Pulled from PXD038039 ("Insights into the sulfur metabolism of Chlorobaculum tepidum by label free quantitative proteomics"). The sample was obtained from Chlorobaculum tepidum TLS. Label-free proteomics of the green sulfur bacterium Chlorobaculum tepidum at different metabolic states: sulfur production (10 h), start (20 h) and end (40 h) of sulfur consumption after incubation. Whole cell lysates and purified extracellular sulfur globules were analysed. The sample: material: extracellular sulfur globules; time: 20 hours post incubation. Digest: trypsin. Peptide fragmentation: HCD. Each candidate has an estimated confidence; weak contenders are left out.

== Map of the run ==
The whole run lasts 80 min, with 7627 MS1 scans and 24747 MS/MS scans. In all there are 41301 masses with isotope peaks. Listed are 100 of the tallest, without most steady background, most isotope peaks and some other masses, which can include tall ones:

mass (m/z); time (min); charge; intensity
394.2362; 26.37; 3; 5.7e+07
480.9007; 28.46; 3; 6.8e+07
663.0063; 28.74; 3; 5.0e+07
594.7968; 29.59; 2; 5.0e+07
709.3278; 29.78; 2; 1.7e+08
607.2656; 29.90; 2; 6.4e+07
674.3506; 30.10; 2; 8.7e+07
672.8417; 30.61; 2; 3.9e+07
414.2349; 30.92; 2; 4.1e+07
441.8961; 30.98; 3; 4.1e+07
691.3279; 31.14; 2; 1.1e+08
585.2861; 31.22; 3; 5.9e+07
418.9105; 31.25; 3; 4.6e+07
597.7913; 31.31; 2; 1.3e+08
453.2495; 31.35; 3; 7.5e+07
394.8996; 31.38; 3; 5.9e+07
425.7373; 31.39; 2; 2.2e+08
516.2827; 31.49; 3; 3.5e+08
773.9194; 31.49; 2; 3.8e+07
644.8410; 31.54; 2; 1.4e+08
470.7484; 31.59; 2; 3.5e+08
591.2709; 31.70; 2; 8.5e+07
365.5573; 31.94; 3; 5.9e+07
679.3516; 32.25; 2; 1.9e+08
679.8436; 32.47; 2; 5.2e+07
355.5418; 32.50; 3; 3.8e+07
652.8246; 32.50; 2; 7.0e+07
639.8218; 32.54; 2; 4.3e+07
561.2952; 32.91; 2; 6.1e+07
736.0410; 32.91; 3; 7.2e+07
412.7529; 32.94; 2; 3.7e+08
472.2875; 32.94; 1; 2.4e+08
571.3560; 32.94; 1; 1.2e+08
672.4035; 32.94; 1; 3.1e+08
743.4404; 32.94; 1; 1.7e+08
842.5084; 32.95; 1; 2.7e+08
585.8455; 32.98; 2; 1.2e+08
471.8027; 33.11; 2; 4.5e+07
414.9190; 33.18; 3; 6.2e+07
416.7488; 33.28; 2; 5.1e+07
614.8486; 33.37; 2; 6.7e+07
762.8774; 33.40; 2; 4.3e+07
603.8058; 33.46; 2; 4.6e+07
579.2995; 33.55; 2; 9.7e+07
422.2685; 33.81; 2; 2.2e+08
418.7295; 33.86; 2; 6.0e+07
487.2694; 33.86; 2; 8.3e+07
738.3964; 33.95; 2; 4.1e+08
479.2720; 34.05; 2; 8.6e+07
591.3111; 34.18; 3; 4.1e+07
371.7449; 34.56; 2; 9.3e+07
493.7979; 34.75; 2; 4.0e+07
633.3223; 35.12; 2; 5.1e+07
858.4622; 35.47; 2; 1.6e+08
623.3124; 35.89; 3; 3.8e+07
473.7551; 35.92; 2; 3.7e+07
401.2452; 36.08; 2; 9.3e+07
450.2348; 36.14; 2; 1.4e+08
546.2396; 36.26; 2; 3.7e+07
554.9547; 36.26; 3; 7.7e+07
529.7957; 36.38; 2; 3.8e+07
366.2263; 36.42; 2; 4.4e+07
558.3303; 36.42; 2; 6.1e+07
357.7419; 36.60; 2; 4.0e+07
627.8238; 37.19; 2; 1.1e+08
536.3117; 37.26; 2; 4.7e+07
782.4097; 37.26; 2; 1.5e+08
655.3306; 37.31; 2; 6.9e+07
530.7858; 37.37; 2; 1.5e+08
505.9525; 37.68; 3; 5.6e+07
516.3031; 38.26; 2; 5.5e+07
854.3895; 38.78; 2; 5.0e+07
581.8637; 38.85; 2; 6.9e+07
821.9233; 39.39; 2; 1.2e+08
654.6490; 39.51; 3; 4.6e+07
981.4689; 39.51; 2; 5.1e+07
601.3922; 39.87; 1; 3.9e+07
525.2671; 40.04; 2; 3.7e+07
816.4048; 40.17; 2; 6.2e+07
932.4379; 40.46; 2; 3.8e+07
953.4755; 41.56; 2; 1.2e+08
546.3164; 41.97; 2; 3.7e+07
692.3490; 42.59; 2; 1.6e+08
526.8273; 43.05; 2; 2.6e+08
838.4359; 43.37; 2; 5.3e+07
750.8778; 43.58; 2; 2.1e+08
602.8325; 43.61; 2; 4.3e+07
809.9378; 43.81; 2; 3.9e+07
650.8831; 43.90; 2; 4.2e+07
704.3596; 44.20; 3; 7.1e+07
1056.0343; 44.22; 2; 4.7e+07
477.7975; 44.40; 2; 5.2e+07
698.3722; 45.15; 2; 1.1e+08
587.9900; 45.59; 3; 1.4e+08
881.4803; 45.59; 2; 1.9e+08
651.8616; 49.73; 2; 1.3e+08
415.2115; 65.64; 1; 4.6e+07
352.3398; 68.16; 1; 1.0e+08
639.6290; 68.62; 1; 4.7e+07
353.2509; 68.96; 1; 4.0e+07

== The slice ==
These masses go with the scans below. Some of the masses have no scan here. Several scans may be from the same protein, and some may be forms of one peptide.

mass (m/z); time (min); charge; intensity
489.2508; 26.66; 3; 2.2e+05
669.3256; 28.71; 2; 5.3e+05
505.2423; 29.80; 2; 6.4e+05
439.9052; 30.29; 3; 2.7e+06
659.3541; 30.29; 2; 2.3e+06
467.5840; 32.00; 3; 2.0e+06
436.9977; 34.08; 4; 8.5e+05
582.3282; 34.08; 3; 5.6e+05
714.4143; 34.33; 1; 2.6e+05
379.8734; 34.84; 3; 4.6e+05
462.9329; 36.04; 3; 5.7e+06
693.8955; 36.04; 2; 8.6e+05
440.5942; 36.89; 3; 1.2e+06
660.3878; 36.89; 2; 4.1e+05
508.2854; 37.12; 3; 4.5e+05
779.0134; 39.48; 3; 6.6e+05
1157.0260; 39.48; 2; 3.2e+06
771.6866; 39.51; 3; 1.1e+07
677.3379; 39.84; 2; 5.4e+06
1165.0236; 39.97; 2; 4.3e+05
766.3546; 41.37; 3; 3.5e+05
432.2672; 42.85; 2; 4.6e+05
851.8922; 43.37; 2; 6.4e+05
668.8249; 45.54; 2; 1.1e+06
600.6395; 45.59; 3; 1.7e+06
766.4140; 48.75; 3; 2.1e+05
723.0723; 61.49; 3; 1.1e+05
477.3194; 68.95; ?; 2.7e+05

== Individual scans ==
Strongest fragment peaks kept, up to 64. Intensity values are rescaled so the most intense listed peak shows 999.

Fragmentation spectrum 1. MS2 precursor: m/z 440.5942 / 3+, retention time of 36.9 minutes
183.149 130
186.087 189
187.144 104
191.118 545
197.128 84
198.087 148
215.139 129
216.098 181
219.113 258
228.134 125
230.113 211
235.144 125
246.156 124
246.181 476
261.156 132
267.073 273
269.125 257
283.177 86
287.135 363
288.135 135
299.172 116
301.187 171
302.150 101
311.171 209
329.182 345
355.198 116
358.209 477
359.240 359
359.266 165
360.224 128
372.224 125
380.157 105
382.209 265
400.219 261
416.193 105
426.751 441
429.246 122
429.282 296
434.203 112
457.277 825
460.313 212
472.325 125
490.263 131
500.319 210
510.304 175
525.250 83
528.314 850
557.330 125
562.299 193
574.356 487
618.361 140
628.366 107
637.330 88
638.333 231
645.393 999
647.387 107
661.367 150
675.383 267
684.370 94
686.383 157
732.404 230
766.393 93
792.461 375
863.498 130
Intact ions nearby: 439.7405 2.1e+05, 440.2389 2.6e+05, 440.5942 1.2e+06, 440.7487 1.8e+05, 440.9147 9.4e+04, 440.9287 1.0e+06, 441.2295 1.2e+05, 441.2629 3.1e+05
Putative peptide: KTGAVAFANTIVK [very high, 99%]
Explained peaks: 228.134 [internal-GAV], 230.113 [internal-TGA], 246.181 [y2], 269.125 [internal-ANT-H2O], 287.135 [internal-ANT], 299.172 [internal-GAVA], 311.171 [internal-NTI-H2O], 329.182 [internal-NTI], 358.209 [b4], 359.266 [y3], 400.219 [internal-ANTI], 429.282 [a5], 434.203 [internal-FANT], 457.277 [b5], 460.313 [y4], 500.319 [a6], 510.304 [b6-H2O], 528.314 [b6], 557.330 [y5-NH3], 574.356 [y5], 628.366 [y6-NH3], 645.393 [y6], 647.387 [a7], 675.383 [b7], 792.461 [y7], 863.498 [y8]

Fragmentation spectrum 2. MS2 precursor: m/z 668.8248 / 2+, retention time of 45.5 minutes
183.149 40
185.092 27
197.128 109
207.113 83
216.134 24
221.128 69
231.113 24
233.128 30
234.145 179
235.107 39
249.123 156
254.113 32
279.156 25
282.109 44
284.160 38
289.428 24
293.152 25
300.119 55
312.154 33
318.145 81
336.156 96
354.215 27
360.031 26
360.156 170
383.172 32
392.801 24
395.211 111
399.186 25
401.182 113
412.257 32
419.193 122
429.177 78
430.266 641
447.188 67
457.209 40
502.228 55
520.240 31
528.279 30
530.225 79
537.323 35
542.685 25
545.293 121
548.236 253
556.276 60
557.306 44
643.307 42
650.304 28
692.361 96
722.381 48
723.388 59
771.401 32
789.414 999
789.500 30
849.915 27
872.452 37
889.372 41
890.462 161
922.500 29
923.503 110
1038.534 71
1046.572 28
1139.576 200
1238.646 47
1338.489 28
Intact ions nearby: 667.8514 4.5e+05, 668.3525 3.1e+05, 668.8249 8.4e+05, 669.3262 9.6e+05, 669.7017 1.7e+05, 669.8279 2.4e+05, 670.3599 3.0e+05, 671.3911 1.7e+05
Putative peptide: [Gln->pyro-Glu]-QTSFTPFDPVSK [very high, 99%]
Explained peaks: 185.092 [a2], 197.128 [internal-PV], 207.113 [internal-SF-CO], 216.134 [y2-H2O], 221.128 [internal-FT-CO], 231.113 [internal-FT-H2O], 234.145 [y2], 235.107 [internal-SF], 249.123 [internal-FT], 282.109 [b3-H2O], 284.160 [internal-PVS], 300.119 [b3], 312.154 [internal-DPV], 318.145 [internal-TSF-H2O], 336.156 [internal-TSF], 360.156 [internal-PFD], 395.211 [y7++], 399.186 [internal-DPVS], 412.257 [y4-H2O], 419.193 [a4], 429.177 [b4-H2O], 430.266 [y4], 447.188 [b4], 457.209 [internal-PFDP], 520.240 [a5], 530.225 [b5-H2O], 545.293 [y5], 548.236 [b5], 556.276 [internal-PFDPV], 643.307 [internal-PFDPVS], 692.361 [y6], 771.401 [y7-H2O], 789.414 [y7], 872.452 [y8-H2O], 889.372 [b8-H2O], 890.462 [y8]

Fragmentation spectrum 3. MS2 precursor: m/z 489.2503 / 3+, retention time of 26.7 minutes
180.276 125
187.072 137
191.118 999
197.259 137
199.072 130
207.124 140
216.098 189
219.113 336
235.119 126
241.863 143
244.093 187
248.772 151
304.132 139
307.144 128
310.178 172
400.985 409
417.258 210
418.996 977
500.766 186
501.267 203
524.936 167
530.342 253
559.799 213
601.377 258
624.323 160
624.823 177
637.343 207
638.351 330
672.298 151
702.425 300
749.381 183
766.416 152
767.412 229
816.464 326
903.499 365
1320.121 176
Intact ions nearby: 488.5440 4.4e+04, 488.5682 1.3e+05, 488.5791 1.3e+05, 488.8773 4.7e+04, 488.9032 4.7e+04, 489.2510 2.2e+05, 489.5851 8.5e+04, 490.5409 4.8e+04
Putative peptide: AFENTSNTALNRK [very high, 99%]
Explained peaks: 191.118 [a2], 219.113 [b2], 417.258 [y3], 530.342 [y4], 559.799 [y10++], 601.377 [y5], 624.323 [y11++], 624.823 [y11++ isotope], 702.425 [y6], 816.464 [y7], 903.499 [y8]

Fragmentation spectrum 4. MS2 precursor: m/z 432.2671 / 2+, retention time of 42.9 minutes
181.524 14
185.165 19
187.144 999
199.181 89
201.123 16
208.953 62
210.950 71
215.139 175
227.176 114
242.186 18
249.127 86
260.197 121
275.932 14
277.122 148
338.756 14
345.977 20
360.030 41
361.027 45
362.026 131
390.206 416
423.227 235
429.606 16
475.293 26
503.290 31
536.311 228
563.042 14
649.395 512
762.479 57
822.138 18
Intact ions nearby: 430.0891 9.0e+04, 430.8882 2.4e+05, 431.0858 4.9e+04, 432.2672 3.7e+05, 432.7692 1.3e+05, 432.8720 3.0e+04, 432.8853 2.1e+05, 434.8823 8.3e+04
Putative peptide: TLLLM[Dioxidation]IK [high, 90%]
Explained peaks: 187.144 [a2], 199.181 [internal-LL-CO], 215.139 [b2], 227.176 [internal-LL], 242.186 [y2-H2O], 249.127 [internal-LM[Dioxidation]-CO], 260.197 [y2], 277.122 [internal-LM[Dioxidation]], 390.206 [internal-LLM[Dioxidation]], 423.227 [y3], 503.290 [internal-LLLM[Dioxidation]], 536.311 [y4], 649.395 [y5], 762.479 [y6]

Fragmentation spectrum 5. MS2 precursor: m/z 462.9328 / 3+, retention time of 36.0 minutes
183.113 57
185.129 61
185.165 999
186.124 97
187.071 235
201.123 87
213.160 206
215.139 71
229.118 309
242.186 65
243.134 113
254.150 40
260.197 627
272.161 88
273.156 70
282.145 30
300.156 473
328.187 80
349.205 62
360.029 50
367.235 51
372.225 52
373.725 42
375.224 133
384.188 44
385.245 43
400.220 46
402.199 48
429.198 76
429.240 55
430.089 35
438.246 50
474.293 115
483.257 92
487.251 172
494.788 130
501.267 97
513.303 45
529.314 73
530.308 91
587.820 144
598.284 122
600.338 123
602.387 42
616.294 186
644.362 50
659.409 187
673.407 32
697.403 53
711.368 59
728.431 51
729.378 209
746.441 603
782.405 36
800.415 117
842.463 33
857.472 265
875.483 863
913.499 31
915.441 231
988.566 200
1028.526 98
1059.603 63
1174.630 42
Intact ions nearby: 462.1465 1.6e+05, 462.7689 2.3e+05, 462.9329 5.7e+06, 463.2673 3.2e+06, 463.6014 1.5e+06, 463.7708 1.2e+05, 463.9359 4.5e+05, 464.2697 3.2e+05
Putative peptide: VLDAIESGKVDLK [very high, 99%]
Explained peaks: 185.129 [internal-AI], 185.165 [a2], 186.124 [internal-GK], 187.071 [internal-DA], 201.123 [internal-LD-CO], 213.160 [b2], 215.139 [internal-IE-CO], 229.118 [internal-LD], 242.186 [y2-H2O], 243.134 [internal-IE], 260.197 [y2], 273.156 [internal-SGK], 300.156 [internal-LDA], 328.187 [b3], 372.225 [internal-SGKV], 373.725 [y7++], 375.224 [y3], 400.220 [internal-GKVD], 402.199 [internal-ESGK], 429.198 [internal-DAIE], 429.240 [y8-H2O++], 438.246 [y8++], 474.293 [y4], 494.788 [y9++], 530.308 [y10++], 587.820 [y11++], 602.387 [y5], 644.362 [y12++], 659.409 [y6], 728.431 [y7-H2O], 746.441 [y7], 857.472 [y8-H2O], 875.483 [y8], 913.499 [b9], 988.566 [y9], 1059.603 [y10], 1174.630 [y11]

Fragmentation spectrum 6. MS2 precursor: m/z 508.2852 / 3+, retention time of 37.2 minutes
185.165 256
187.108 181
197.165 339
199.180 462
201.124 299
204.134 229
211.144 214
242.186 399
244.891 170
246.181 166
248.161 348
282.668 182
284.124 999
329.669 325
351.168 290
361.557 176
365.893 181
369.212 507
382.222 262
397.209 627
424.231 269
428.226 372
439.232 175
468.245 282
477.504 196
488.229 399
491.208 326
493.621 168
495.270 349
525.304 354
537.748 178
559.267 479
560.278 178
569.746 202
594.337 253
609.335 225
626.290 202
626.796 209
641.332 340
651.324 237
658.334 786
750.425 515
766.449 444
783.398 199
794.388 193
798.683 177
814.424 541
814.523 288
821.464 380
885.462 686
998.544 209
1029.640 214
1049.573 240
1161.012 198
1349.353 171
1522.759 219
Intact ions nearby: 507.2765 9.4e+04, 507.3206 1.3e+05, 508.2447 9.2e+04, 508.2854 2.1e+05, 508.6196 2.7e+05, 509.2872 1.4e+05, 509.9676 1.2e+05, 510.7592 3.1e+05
Putative peptide: KLPADIAGVVAHGM[Oxidation]K [very high, 99%]
Explained peaks: 242.186 [b2], 284.124 [internal-PAD], 329.669 [y6++], 351.168 [y3], 397.209 [internal-LPAD], 424.231 [y4-CH4SO], 468.245 [internal-PADIA], 488.229 [y4], 495.270 [y5-CH4SO], 525.304 [b5], 559.267 [y5], 594.337 [y6-CH4SO], 609.335 [y13-CH4SO++], 641.332 [y13++], 658.334 [y6], 750.425 [y8-CH4SO], 766.449 [b8], 814.424 [y8], 821.464 [y9-CH4SO], 885.462 [y9], 998.544 [y10], 1049.573 [y11-CH4SO]

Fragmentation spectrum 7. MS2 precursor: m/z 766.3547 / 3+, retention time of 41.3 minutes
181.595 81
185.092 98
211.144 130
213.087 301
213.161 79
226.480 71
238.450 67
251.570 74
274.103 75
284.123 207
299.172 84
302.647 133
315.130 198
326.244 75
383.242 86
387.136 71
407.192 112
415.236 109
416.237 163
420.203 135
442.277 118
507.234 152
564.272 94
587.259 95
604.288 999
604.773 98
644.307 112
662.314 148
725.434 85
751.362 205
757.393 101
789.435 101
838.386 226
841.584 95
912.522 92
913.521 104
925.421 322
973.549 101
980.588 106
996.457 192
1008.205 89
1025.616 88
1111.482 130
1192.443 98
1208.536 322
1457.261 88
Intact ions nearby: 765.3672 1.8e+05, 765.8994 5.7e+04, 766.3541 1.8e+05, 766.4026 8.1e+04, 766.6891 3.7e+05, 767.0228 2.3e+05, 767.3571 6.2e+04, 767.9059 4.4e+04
Putative peptide: FSGEQLIQGEPDASSFPSGGMR [high, 90%]
Explained peaks: 185.092 [internal-PS], 213.087 [internal-PD], 274.103 [internal-SGE], 284.123 [internal-GEP], 299.172 [internal-IQG], 302.647 [y6++], 315.130 [internal-GEQ], 420.203 [y4], 507.234 [y5], 587.259 [y6-NH3], 604.288 [y6], 604.773 [y12++], 644.307 [b6-H2O], 662.314 [b6], 751.362 [y7], 757.393 [b7-H2O], 838.386 [y8], 925.421 [y9], 996.457 [y10], 1111.482 [y11], 1208.536 [y12]

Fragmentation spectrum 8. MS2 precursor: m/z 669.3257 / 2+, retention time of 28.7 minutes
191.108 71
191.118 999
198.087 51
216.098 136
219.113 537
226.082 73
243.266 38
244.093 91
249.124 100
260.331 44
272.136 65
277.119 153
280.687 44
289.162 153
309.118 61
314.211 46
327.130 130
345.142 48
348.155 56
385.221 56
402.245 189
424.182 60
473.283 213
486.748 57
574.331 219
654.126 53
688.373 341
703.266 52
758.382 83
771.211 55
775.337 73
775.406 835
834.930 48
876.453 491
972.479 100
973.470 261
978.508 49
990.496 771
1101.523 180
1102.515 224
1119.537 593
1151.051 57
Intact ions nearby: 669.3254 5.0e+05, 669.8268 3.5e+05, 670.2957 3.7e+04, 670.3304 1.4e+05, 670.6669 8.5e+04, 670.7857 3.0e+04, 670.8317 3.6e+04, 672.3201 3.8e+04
Against scan 3, this peptide measures about 128.09 Da lighter. Shared peaks include scan 3's b2. Shifted by that mass: that scan's y3 to 289.162 (y2 here), y4 to 402.245 (y3 here), y5 to 473.283 (y4 here), y6 to 574.331 (y5 here), y7 to 688.373 (y6 here).
Putative peptide: AFENTSNTALNR [very high, 99%]
Explained peaks: 191.118 [a2], 198.087 [internal-NT-H2O], 216.098 [internal-NT], 219.113 [b2], 226.082 [internal-EN-H2O], 244.093 [internal-EN], 249.124 [internal-FE-CO], 272.136 [y2-NH3], 277.119 [internal-FE], 289.162 [y2], 327.130 [internal-ENT-H2O], 345.142 [internal-ENT], 348.155 [b3], 385.221 [y3-NH3], 402.245 [y3], 473.283 [y4], 486.748 [y9-H2O++], 574.331 [y5], 688.373 [y6], 758.382 [y7-NH3], 775.406 [y7], 876.453 [y8], 972.479 [y9-H2O], 973.470 [y9-NH3], 990.496 [y9], 1101.523 [y10-H2O], 1102.515 [y10-NH3], 1119.537 [y10]

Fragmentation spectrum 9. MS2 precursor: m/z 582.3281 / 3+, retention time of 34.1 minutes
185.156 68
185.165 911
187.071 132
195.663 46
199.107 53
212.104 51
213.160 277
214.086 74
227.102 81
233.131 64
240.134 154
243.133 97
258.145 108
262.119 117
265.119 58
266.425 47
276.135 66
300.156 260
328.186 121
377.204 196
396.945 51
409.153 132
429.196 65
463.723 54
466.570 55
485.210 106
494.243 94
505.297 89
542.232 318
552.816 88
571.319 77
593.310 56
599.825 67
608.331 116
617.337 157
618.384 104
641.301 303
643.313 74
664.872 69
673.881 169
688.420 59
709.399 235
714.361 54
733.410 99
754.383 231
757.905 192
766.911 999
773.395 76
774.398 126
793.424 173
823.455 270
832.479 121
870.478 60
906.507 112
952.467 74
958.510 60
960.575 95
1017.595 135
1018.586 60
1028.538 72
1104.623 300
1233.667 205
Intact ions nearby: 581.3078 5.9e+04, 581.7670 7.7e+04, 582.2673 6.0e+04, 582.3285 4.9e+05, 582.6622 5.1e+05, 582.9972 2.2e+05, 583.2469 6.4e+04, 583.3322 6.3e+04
Against scan 5, this peptide measures about 358.19 Da heavier. The peaks in common include that scan's b2 and b3. Moved by the same mass: scan 5's y2 to 618.384 (y5 here), y3 to 733.410 (y6 here), y4 to 832.479 (y7 here), y5 to 960.575 (y8 here), y6 to 1017.595 (y9 here).
Putative peptide: VLDAIESGKVDLKTEK [very high, 99%]
Explained peaks: 185.165 [a2], 187.071 [internal-DA], 213.160 [b2], 243.133 [internal-IE], 258.145 [y2-H2O], 300.156 [internal-LDA], 328.186 [b3], 377.204 [y3], 429.196 [internal-DAIE], 505.297 [y4], 552.816 [y10++], 608.331 [y11-H2O++], 617.337 [y11++], 618.384 [y5], 664.872 [y12-H2O++], 673.881 [y12++], 709.399 [y13++], 733.410 [y6], 757.905 [y14-H2O++], 766.911 [y14++], 823.455 [y15++], 832.479 [y7], 960.575 [y8], 1017.595 [y9], 1104.623 [y10], 1233.667 [y11]

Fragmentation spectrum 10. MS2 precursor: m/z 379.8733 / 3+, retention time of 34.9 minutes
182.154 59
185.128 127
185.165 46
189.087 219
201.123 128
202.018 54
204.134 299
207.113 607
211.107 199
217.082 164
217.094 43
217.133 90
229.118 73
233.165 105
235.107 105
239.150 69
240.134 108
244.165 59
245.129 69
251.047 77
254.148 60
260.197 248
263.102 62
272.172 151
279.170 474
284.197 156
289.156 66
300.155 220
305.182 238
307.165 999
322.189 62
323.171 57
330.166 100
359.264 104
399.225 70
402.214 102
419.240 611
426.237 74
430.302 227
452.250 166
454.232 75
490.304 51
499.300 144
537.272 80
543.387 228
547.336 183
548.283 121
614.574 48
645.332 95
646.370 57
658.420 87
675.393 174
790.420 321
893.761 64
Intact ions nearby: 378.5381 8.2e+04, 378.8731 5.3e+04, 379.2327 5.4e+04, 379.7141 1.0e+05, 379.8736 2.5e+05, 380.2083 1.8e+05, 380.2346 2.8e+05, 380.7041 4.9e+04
Putative peptide: ISFDQKPFR [very high, 99%]
Explained peaks: 201.123 [b2], 322.189 [y2], 402.214 [y3-NH3], 419.240 [y3], 547.336 [y4], 675.393 [y5], 790.420 [y6]
Probable co-eluting peptide: TDLAVLK, charge 2, m/z 380.23; its peaks: 217.082 [b2], 260.197 [y2], 330.166 [b3], 359.264 [y3], 430.302 [y4], 543.387 [y5]

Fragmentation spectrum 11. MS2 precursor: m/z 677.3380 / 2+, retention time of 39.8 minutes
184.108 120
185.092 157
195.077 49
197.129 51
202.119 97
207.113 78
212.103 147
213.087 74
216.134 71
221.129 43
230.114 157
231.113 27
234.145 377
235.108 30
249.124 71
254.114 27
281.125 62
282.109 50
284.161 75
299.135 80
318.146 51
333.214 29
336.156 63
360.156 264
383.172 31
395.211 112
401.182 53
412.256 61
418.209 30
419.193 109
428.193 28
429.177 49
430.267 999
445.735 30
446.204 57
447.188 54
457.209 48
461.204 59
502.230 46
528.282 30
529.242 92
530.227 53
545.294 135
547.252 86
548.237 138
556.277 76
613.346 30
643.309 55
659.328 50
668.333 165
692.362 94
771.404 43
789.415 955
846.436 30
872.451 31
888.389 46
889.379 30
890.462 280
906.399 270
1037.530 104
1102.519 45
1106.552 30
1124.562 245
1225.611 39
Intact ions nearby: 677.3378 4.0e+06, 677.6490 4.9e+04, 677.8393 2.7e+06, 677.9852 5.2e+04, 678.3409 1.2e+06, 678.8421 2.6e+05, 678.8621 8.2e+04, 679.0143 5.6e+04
Against scan 2, this peptide measures about 17.03 Da heavier. Recurring here: scan 2's y2, y4, y5, y6, y7, y7++ and y8.
Putative peptide: QTSFTPFDPVSK [very high, 99%]
Explained peaks: 197.129 [internal-PV], 202.119 [a2], 207.113 [internal-SF-CO], 212.103 [b2-H2O], 213.087 [b2-NH3], 216.134 [y2-H2O], 221.129 [internal-FT-CO], 230.114 [b2], 231.113 [internal-FT-H2O], 234.145 [y2], 235.108 [internal-SF], 249.124 [internal-FT], 284.161 [internal-PVS], 299.135 [b3-H2O], 318.146 [internal-TSF-H2O], 333.214 [y3], 336.156 [internal-TSF], 360.156 [internal-PFD], 395.211 [y7++], 412.256 [y4-H2O], 430.267 [y4], 445.735 [y8++], 446.204 [b4-H2O], 447.188 [b4-NH3], 457.209 [internal-PFDP], 461.204 [internal-TPFD], 545.294 [y5], 547.252 [b5-H2O], 548.237 [b5-NH3], 556.277 [internal-PFDPV], 643.309 [internal-PFDPVS], 668.333 [parent-H2O++], 692.362 [y6], 771.404 [y7-H2O], 789.415 [y7], 872.451 [y8-H2O], 890.462 [y8], 906.399 [b8-H2O], 1037.530 [y9], 1102.519 [b10-H2O], 1106.552 [y10-H2O], 1124.562 [y10], 1225.611 [y11]

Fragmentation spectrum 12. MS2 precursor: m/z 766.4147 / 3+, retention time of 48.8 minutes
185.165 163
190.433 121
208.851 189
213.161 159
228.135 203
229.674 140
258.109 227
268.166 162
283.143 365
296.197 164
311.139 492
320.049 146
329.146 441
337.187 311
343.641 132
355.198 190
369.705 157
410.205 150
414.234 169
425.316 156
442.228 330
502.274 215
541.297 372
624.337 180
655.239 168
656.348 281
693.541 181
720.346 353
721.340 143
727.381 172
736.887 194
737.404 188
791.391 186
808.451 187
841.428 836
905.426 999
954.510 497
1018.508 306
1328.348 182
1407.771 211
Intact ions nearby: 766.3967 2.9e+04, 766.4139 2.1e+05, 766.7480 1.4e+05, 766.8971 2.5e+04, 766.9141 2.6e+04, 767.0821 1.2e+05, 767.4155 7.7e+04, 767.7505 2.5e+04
Putative peptide: AAADIVLTAPGLSVINAAM[Oxidation]QQAR [high, 90%]
Explained peaks: 258.109 [internal-AAD], 268.166 [internal-PGL], 311.139 [b4-H2O], 329.146 [b4], 355.198 [internal-PGLS], 414.234 [a5], 442.228 [b5], 502.274 [y4], 541.297 [b6], 656.348 [y6-CH4SO], 720.346 [y6], 727.381 [y14-H2O++], 791.391 [y7], 808.451 [b9-H2O], 841.428 [y8-CH4SO], 905.426 [y8], 954.510 [y9-CH4SO], 1018.508 [y9], 1407.771 [y14-CH4SO]

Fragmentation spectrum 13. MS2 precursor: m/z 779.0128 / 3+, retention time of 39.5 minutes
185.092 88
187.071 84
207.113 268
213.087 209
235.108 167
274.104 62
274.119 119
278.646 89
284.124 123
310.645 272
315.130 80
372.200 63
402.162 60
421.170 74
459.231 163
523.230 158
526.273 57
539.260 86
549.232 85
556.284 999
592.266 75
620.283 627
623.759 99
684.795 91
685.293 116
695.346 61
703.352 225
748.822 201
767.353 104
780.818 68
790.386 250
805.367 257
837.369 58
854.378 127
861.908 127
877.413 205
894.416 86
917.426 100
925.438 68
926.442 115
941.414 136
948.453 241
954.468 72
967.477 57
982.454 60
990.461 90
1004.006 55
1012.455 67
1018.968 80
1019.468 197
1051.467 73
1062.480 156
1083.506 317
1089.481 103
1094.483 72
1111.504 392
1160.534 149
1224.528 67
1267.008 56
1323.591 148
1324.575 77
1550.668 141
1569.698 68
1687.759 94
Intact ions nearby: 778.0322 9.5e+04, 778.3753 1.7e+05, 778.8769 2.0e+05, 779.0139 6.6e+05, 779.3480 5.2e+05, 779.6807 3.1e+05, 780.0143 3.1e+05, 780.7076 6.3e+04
Putative peptide: none found

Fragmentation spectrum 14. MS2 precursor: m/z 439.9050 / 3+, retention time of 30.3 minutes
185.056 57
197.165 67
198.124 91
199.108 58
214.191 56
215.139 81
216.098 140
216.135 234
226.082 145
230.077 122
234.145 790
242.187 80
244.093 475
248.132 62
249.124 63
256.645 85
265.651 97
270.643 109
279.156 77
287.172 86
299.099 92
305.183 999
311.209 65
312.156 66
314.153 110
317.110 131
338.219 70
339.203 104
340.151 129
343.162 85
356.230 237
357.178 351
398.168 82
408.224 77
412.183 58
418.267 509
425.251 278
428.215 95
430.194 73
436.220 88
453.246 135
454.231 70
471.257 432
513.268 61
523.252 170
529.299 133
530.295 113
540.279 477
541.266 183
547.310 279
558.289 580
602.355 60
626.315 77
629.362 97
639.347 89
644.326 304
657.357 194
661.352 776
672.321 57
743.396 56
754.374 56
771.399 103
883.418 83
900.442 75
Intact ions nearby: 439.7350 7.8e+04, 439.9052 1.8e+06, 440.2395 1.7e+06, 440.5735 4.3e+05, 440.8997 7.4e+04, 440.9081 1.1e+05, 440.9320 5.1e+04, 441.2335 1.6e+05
Putative peptide: KLNDSVNELASK [very high, 99%]
Explained peaks: 214.191 [a2], 216.098 [internal-NE-CO], 216.135 [y2-H2O], 226.082 [internal-NE-H2O], 230.077 [internal-ND], 234.145 [y2], 242.187 [b2], 244.093 [internal-NE], 270.643 [b5-H2O++], 287.172 [y3-H2O], 299.099 [internal-NDS-H2O], 305.183 [y3], 317.110 [internal-NDS], 338.219 [b3-H2O], 339.203 [b3-NH3], 343.162 [internal-LND], 356.230 [b3], 357.178 [internal-NEL], 418.267 [y4], 428.215 [internal-NELA], 430.194 [internal-LNDS], 453.246 [b4-H2O], 454.231 [b4-NH3], 471.257 [b4], 529.299 [y5-H2O], 530.295 [a5], 540.279 [b5-H2O], 541.266 [b5-NH3], 547.310 [y5], 558.289 [b5], 629.362 [a6], 639.347 [b6-H2O], 644.326 [y6-NH3], 657.357 [b6], 661.352 [y6], 743.396 [y7-NH3], 754.374 [b7-NH3], 771.399 [b7], 883.418 [b8-NH3], 900.442 [b8]

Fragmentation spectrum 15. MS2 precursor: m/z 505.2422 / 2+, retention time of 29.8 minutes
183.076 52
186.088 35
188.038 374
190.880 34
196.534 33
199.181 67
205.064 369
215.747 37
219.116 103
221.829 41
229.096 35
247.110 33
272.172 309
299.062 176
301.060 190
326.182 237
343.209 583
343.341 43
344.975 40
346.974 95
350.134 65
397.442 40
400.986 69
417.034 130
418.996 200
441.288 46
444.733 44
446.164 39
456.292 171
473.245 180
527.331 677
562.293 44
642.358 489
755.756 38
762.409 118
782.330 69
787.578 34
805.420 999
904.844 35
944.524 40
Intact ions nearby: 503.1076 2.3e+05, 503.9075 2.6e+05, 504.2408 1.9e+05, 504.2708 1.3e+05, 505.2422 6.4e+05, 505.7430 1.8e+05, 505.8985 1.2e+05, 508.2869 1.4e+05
Putative peptide: GM[Oxidation]YDAIPAR [very high, 99%]
Explained peaks: 205.064 [b2], 326.182 [y3-NH3], 343.209 [y3], 350.134 [internal-YDA], 456.292 [y4], 473.245 [parent-CH4SO++], 527.331 [y5], 642.358 [y6], 805.420 [y7]

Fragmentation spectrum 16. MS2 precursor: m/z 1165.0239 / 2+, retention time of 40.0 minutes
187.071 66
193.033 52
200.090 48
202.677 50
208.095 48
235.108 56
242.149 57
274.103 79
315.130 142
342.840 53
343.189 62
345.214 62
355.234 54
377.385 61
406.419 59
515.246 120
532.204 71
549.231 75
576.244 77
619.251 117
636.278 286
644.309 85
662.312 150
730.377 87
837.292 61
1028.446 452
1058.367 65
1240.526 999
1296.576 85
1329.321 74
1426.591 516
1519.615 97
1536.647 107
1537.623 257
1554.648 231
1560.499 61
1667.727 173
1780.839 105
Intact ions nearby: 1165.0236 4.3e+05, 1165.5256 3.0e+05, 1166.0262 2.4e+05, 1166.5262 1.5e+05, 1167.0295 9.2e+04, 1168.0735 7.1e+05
Putative peptide: FSGEQLIQGEPDASSFP[Oxidation]SGGM[Oxidation]R [very low, 35%]
Explained peaks: 187.071 [internal-GE], 235.108 [b2], 242.149 [internal-QL], 274.103 [internal-SGE], 315.130 [internal-GEQ], 355.234 [internal-QLI], 532.204 [b5-NH3], 549.231 [b5], 619.251 [y6-NH3], 636.278 [y6], 644.309 [b6-H2O], 662.312 [b6], 1028.446 [y10], 1240.526 [y12], 1426.591 [y14], 1536.647 [y15-H2O], 1537.623 [y15-NH3], 1554.648 [y15], 1667.727 [y16]

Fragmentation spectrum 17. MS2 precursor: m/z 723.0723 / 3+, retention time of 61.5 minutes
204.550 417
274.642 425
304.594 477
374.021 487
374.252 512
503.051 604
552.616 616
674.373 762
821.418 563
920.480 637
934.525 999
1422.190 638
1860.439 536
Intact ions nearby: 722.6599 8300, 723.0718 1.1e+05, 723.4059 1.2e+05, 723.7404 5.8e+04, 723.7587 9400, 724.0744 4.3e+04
Putative peptide: LGANEAPPAVITVFLGDLLEK [low, 60%]
Explained peaks: 674.373 [y6], 821.418 [b9], 920.480 [b10], 934.525 [y8]

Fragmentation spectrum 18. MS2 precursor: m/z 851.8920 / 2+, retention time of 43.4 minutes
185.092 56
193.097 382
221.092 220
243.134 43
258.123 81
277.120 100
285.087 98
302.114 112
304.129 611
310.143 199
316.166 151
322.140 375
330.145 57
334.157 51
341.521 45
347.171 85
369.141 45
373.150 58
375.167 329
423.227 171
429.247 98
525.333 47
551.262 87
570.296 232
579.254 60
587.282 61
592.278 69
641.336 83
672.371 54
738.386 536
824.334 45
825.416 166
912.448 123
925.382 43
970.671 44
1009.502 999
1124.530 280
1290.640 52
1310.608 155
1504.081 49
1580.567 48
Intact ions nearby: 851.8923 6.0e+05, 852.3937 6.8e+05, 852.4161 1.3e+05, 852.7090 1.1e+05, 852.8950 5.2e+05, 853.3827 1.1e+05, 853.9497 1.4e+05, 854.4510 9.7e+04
Putative peptide: GYTAWDPSSPAFLM[Dioxidation]K [high, 90%]
Explained peaks: 185.092 [internal-PS], 193.097 [a2], 221.092 [b2], 258.123 [internal-AW], 277.120 [internal-LM[Dioxidation]], 302.114 [internal-WD], 304.129 [b3-H2O], 310.143 [y2], 316.166 [internal-PAF], 322.140 [b3], 373.150 [internal-AWD], 375.167 [b4-H2O], 423.227 [y3], 429.247 [internal-PAFL], 551.262 [a5], 570.296 [y4], 579.254 [b5], 587.282 [internal-PSSPAF], 592.278 [internal-PAFLM[Dioxidation]], 641.336 [y5], 738.386 [y6], 825.416 [y7], 912.448 [y8], 1009.502 [y9], 1124.530 [y10], 1310.608 [y11]

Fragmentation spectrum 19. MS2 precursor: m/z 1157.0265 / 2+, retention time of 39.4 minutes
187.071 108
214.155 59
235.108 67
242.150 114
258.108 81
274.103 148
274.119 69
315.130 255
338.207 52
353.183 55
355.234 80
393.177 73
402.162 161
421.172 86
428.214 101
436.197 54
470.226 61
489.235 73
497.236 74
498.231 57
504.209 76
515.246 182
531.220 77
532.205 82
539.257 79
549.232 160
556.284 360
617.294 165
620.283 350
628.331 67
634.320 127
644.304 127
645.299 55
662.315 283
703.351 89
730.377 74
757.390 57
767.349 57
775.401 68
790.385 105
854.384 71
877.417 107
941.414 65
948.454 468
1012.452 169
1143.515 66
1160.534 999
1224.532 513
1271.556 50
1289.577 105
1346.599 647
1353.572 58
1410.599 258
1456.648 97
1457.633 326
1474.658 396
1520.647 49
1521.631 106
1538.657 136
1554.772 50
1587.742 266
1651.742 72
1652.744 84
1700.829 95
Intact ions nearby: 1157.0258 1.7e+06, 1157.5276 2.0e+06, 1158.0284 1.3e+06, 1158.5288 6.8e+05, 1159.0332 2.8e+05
Relative to scan 7, this peptide measures about 16.00 Da heavier. Shared peaks include scan 7's b6. Moved by the same mass: scan 7's y4 to 436.197, y6 to 620.283, y7 to 767.349, y8 to 854.384, y9 to 941.414.
Putative peptide: FSGEQLIQGEPDASSFPSGGM[Oxidation]R [very high, 99%]
Explained peaks: 235.108 [b2], 274.103 [internal-SGE], 274.119 [b3-H2O], 315.130 [internal-GEQ], 355.234 [internal-QLI], 393.177 [a4], 402.162 [internal-SGEQ], 421.172 [b4], 428.214 [internal-GEQL], 436.197 [y4], 531.220 [b5-H2O], 532.205 [b5-NH3], 549.232 [b5], 556.284 [y6-CH4SO], 620.283 [y6], 634.320 [a6], 644.304 [b6-H2O], 662.315 [b6], 703.351 [y7-CH4SO], 757.390 [b7-H2O], 767.349 [y7], 775.401 [b7], 790.385 [y8-CH4SO], 854.384 [y8], 877.417 [y9-CH4SO], 941.414 [y9], 948.454 [y10-CH4SO], 1012.452 [y10], 1160.534 [y12-CH4SO], 1224.532 [y12], 1289.577 [y13-CH4SO], 1346.599 [y14-CH4SO], 1353.572 [y13], 1410.599 [y14], 1474.658 [y15-CH4SO], 1520.647 [y15-H2O], 1521.631 [y15-NH3], 1538.657 [y15], 1587.742 [y16-CH4SO], 1651.742 [y16], 1652.744 [y16 isotope], 1700.829 [y17-CH4SO]

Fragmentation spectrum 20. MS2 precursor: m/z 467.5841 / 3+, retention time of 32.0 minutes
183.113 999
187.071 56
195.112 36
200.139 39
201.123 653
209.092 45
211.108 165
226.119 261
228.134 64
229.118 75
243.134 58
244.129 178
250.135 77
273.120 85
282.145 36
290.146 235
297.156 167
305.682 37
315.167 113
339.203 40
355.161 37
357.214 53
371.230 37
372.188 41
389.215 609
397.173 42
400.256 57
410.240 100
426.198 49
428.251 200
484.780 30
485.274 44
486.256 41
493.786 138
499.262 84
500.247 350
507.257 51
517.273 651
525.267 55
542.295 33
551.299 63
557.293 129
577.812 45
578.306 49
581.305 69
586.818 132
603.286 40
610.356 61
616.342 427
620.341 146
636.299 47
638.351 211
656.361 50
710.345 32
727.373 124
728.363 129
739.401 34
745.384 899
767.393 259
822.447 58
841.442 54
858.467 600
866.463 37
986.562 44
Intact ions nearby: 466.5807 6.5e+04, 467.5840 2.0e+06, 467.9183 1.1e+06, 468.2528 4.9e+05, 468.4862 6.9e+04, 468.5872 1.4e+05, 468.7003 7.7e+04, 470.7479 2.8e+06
Putative peptide: EVADKIEVQVDR [very high, 99%]
Explained peaks: 187.071 [internal-AD], 195.112 [y3++], 200.139 [internal-VQ-CO], 201.123 [a2], 211.108 [b2-H2O], 228.134 [internal-VQ], 229.118 [b2], 243.134 [internal-IE], 244.129 [internal-DK], 250.135 [y4-H2O++], 273.120 [y2-NH3], 282.145 [b3-H2O], 290.146 [y2], 315.167 [internal-ADK], 357.214 [internal-DKI], 371.230 [internal-KIE], 372.188 [y3-NH3], 389.215 [y3], 397.173 [b4-H2O], 428.251 [internal-ADKI], 484.780 [y8-H2O++], 485.274 [y8-NH3++], 486.256 [internal-DKIE], 493.786 [y8++], 499.262 [y4-H2O], 500.247 [y4-NH3], 517.273 [y4], 525.267 [b5-H2O], 542.295 [y9-H2O++], 551.299 [y9++], 577.812 [y10-H2O++], 578.306 [y10-NH3++], 586.818 [y10++], 616.342 [y5], 638.351 [b6-H2O], 656.361 [b6], 727.373 [y6-H2O], 728.363 [y6-NH3], 745.384 [y6], 767.393 [b7-H2O], 841.442 [y7-NH3], 858.467 [y7], 866.463 [b8-H2O], 986.562 [y8]

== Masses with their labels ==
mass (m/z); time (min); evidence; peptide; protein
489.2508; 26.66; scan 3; AFENTSNTALNRK; VWFA domain-containing protein (Q8KA90)
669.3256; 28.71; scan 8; AFENTSNTALNR; VWFA domain-containing protein (Q8KA90)
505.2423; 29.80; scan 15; GM[Oxidation]YDAIPAR; uroporphyrinogen-III C-methyltransferase (Q8KAC5)
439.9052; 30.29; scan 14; KLNDSVNELASK; Proton transporting ATPase, E1-E2 family (Q8KBU9)
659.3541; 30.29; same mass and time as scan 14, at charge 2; KLNDSVNELASK; Proton transporting ATPase, E1-E2 family (Q8KBU9)
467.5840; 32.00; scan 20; EVADKIEVQVDR; glnA
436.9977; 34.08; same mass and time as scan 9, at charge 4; VLDAIESGKVDLKTEK; glnA
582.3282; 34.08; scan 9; VLDAIESGKVDLKTEK; glnA
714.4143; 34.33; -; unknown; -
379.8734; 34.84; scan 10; ISFDQKPFR; trpB-2
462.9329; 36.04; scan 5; VLDAIESGKVDLK; glnA
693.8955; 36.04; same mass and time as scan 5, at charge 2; VLDAIESGKVDLK; glnA
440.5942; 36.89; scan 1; KTGAVAFANTIVK; Proton transporting ATPase, E1-E2 family (Q8KBU9)
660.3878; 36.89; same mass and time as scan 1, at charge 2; KTGAVAFANTIVK; Proton transporting ATPase, E1-E2 family (Q8KBU9)
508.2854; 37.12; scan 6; KLPADIAGVVAHGM[Oxidation]K; glnA
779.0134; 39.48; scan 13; unknown; -
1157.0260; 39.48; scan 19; FSGEQLIQGEPDASSFPSGGM[Oxidation]R; glnA
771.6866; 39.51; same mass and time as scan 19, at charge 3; FSGEQLIQGEPDASSFPSGGM[Oxidation]R; glnA
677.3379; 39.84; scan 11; QTSFTPFDPVSK; Proton transporting ATPase, E1-E2 family (Q8KBU9)
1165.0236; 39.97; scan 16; FSGEQLIQGEPDASSFP[Oxidation]SGGM[Oxidation]R (only a guess); glnA, if the peptide is right
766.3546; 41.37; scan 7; FSGEQLIQGEPDASSFPSGGMR; glnA
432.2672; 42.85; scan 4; TLLLM[Dioxidation]IK; glnA
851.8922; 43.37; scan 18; GYTAWDPSSPAFLM[Dioxidation]K; glnA
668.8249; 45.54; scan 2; [Gln->pyro-Glu]-QTSFTPFDPVSK; Proton transporting ATPase, E1-E2 family (Q8KBU9)
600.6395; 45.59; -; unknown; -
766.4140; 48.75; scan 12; AAADIVLTAPGLSVINAAM[Oxidation]QQAR; Proton transporting ATPase, E1-E2 family (Q8KBU9)
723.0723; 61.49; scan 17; LGANEAPPAVITVFLGDLLEK (uncertain); glnA, if the peptide is right
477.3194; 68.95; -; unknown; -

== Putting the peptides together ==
- Scans 1, 2, 11, 12 and 14: 4 peptides of Proton transporting ATPase, E1-E2 family (CT1683, Q8KBU9). These scans cover residues 182-194, 385-396, 432-443 and 646-668 of its 869 residues.
- Scans 3 and 8: 2 peptides of VWFA domain-containing protein (CT2278, Q8KA90). These scans cover residues 242-254 of its 332 residues.
- Scans 4, 5, 6, 7, 9, 18, 19 and 20: 7 peptides of Glutamine synthetase (glnA, Q8KCK4). These scans cover residues 44-58, 100-121, 128-142, 407-422, 590-596 and 688-699 of its 714 residues. Scans 16 and 17 may belong here too.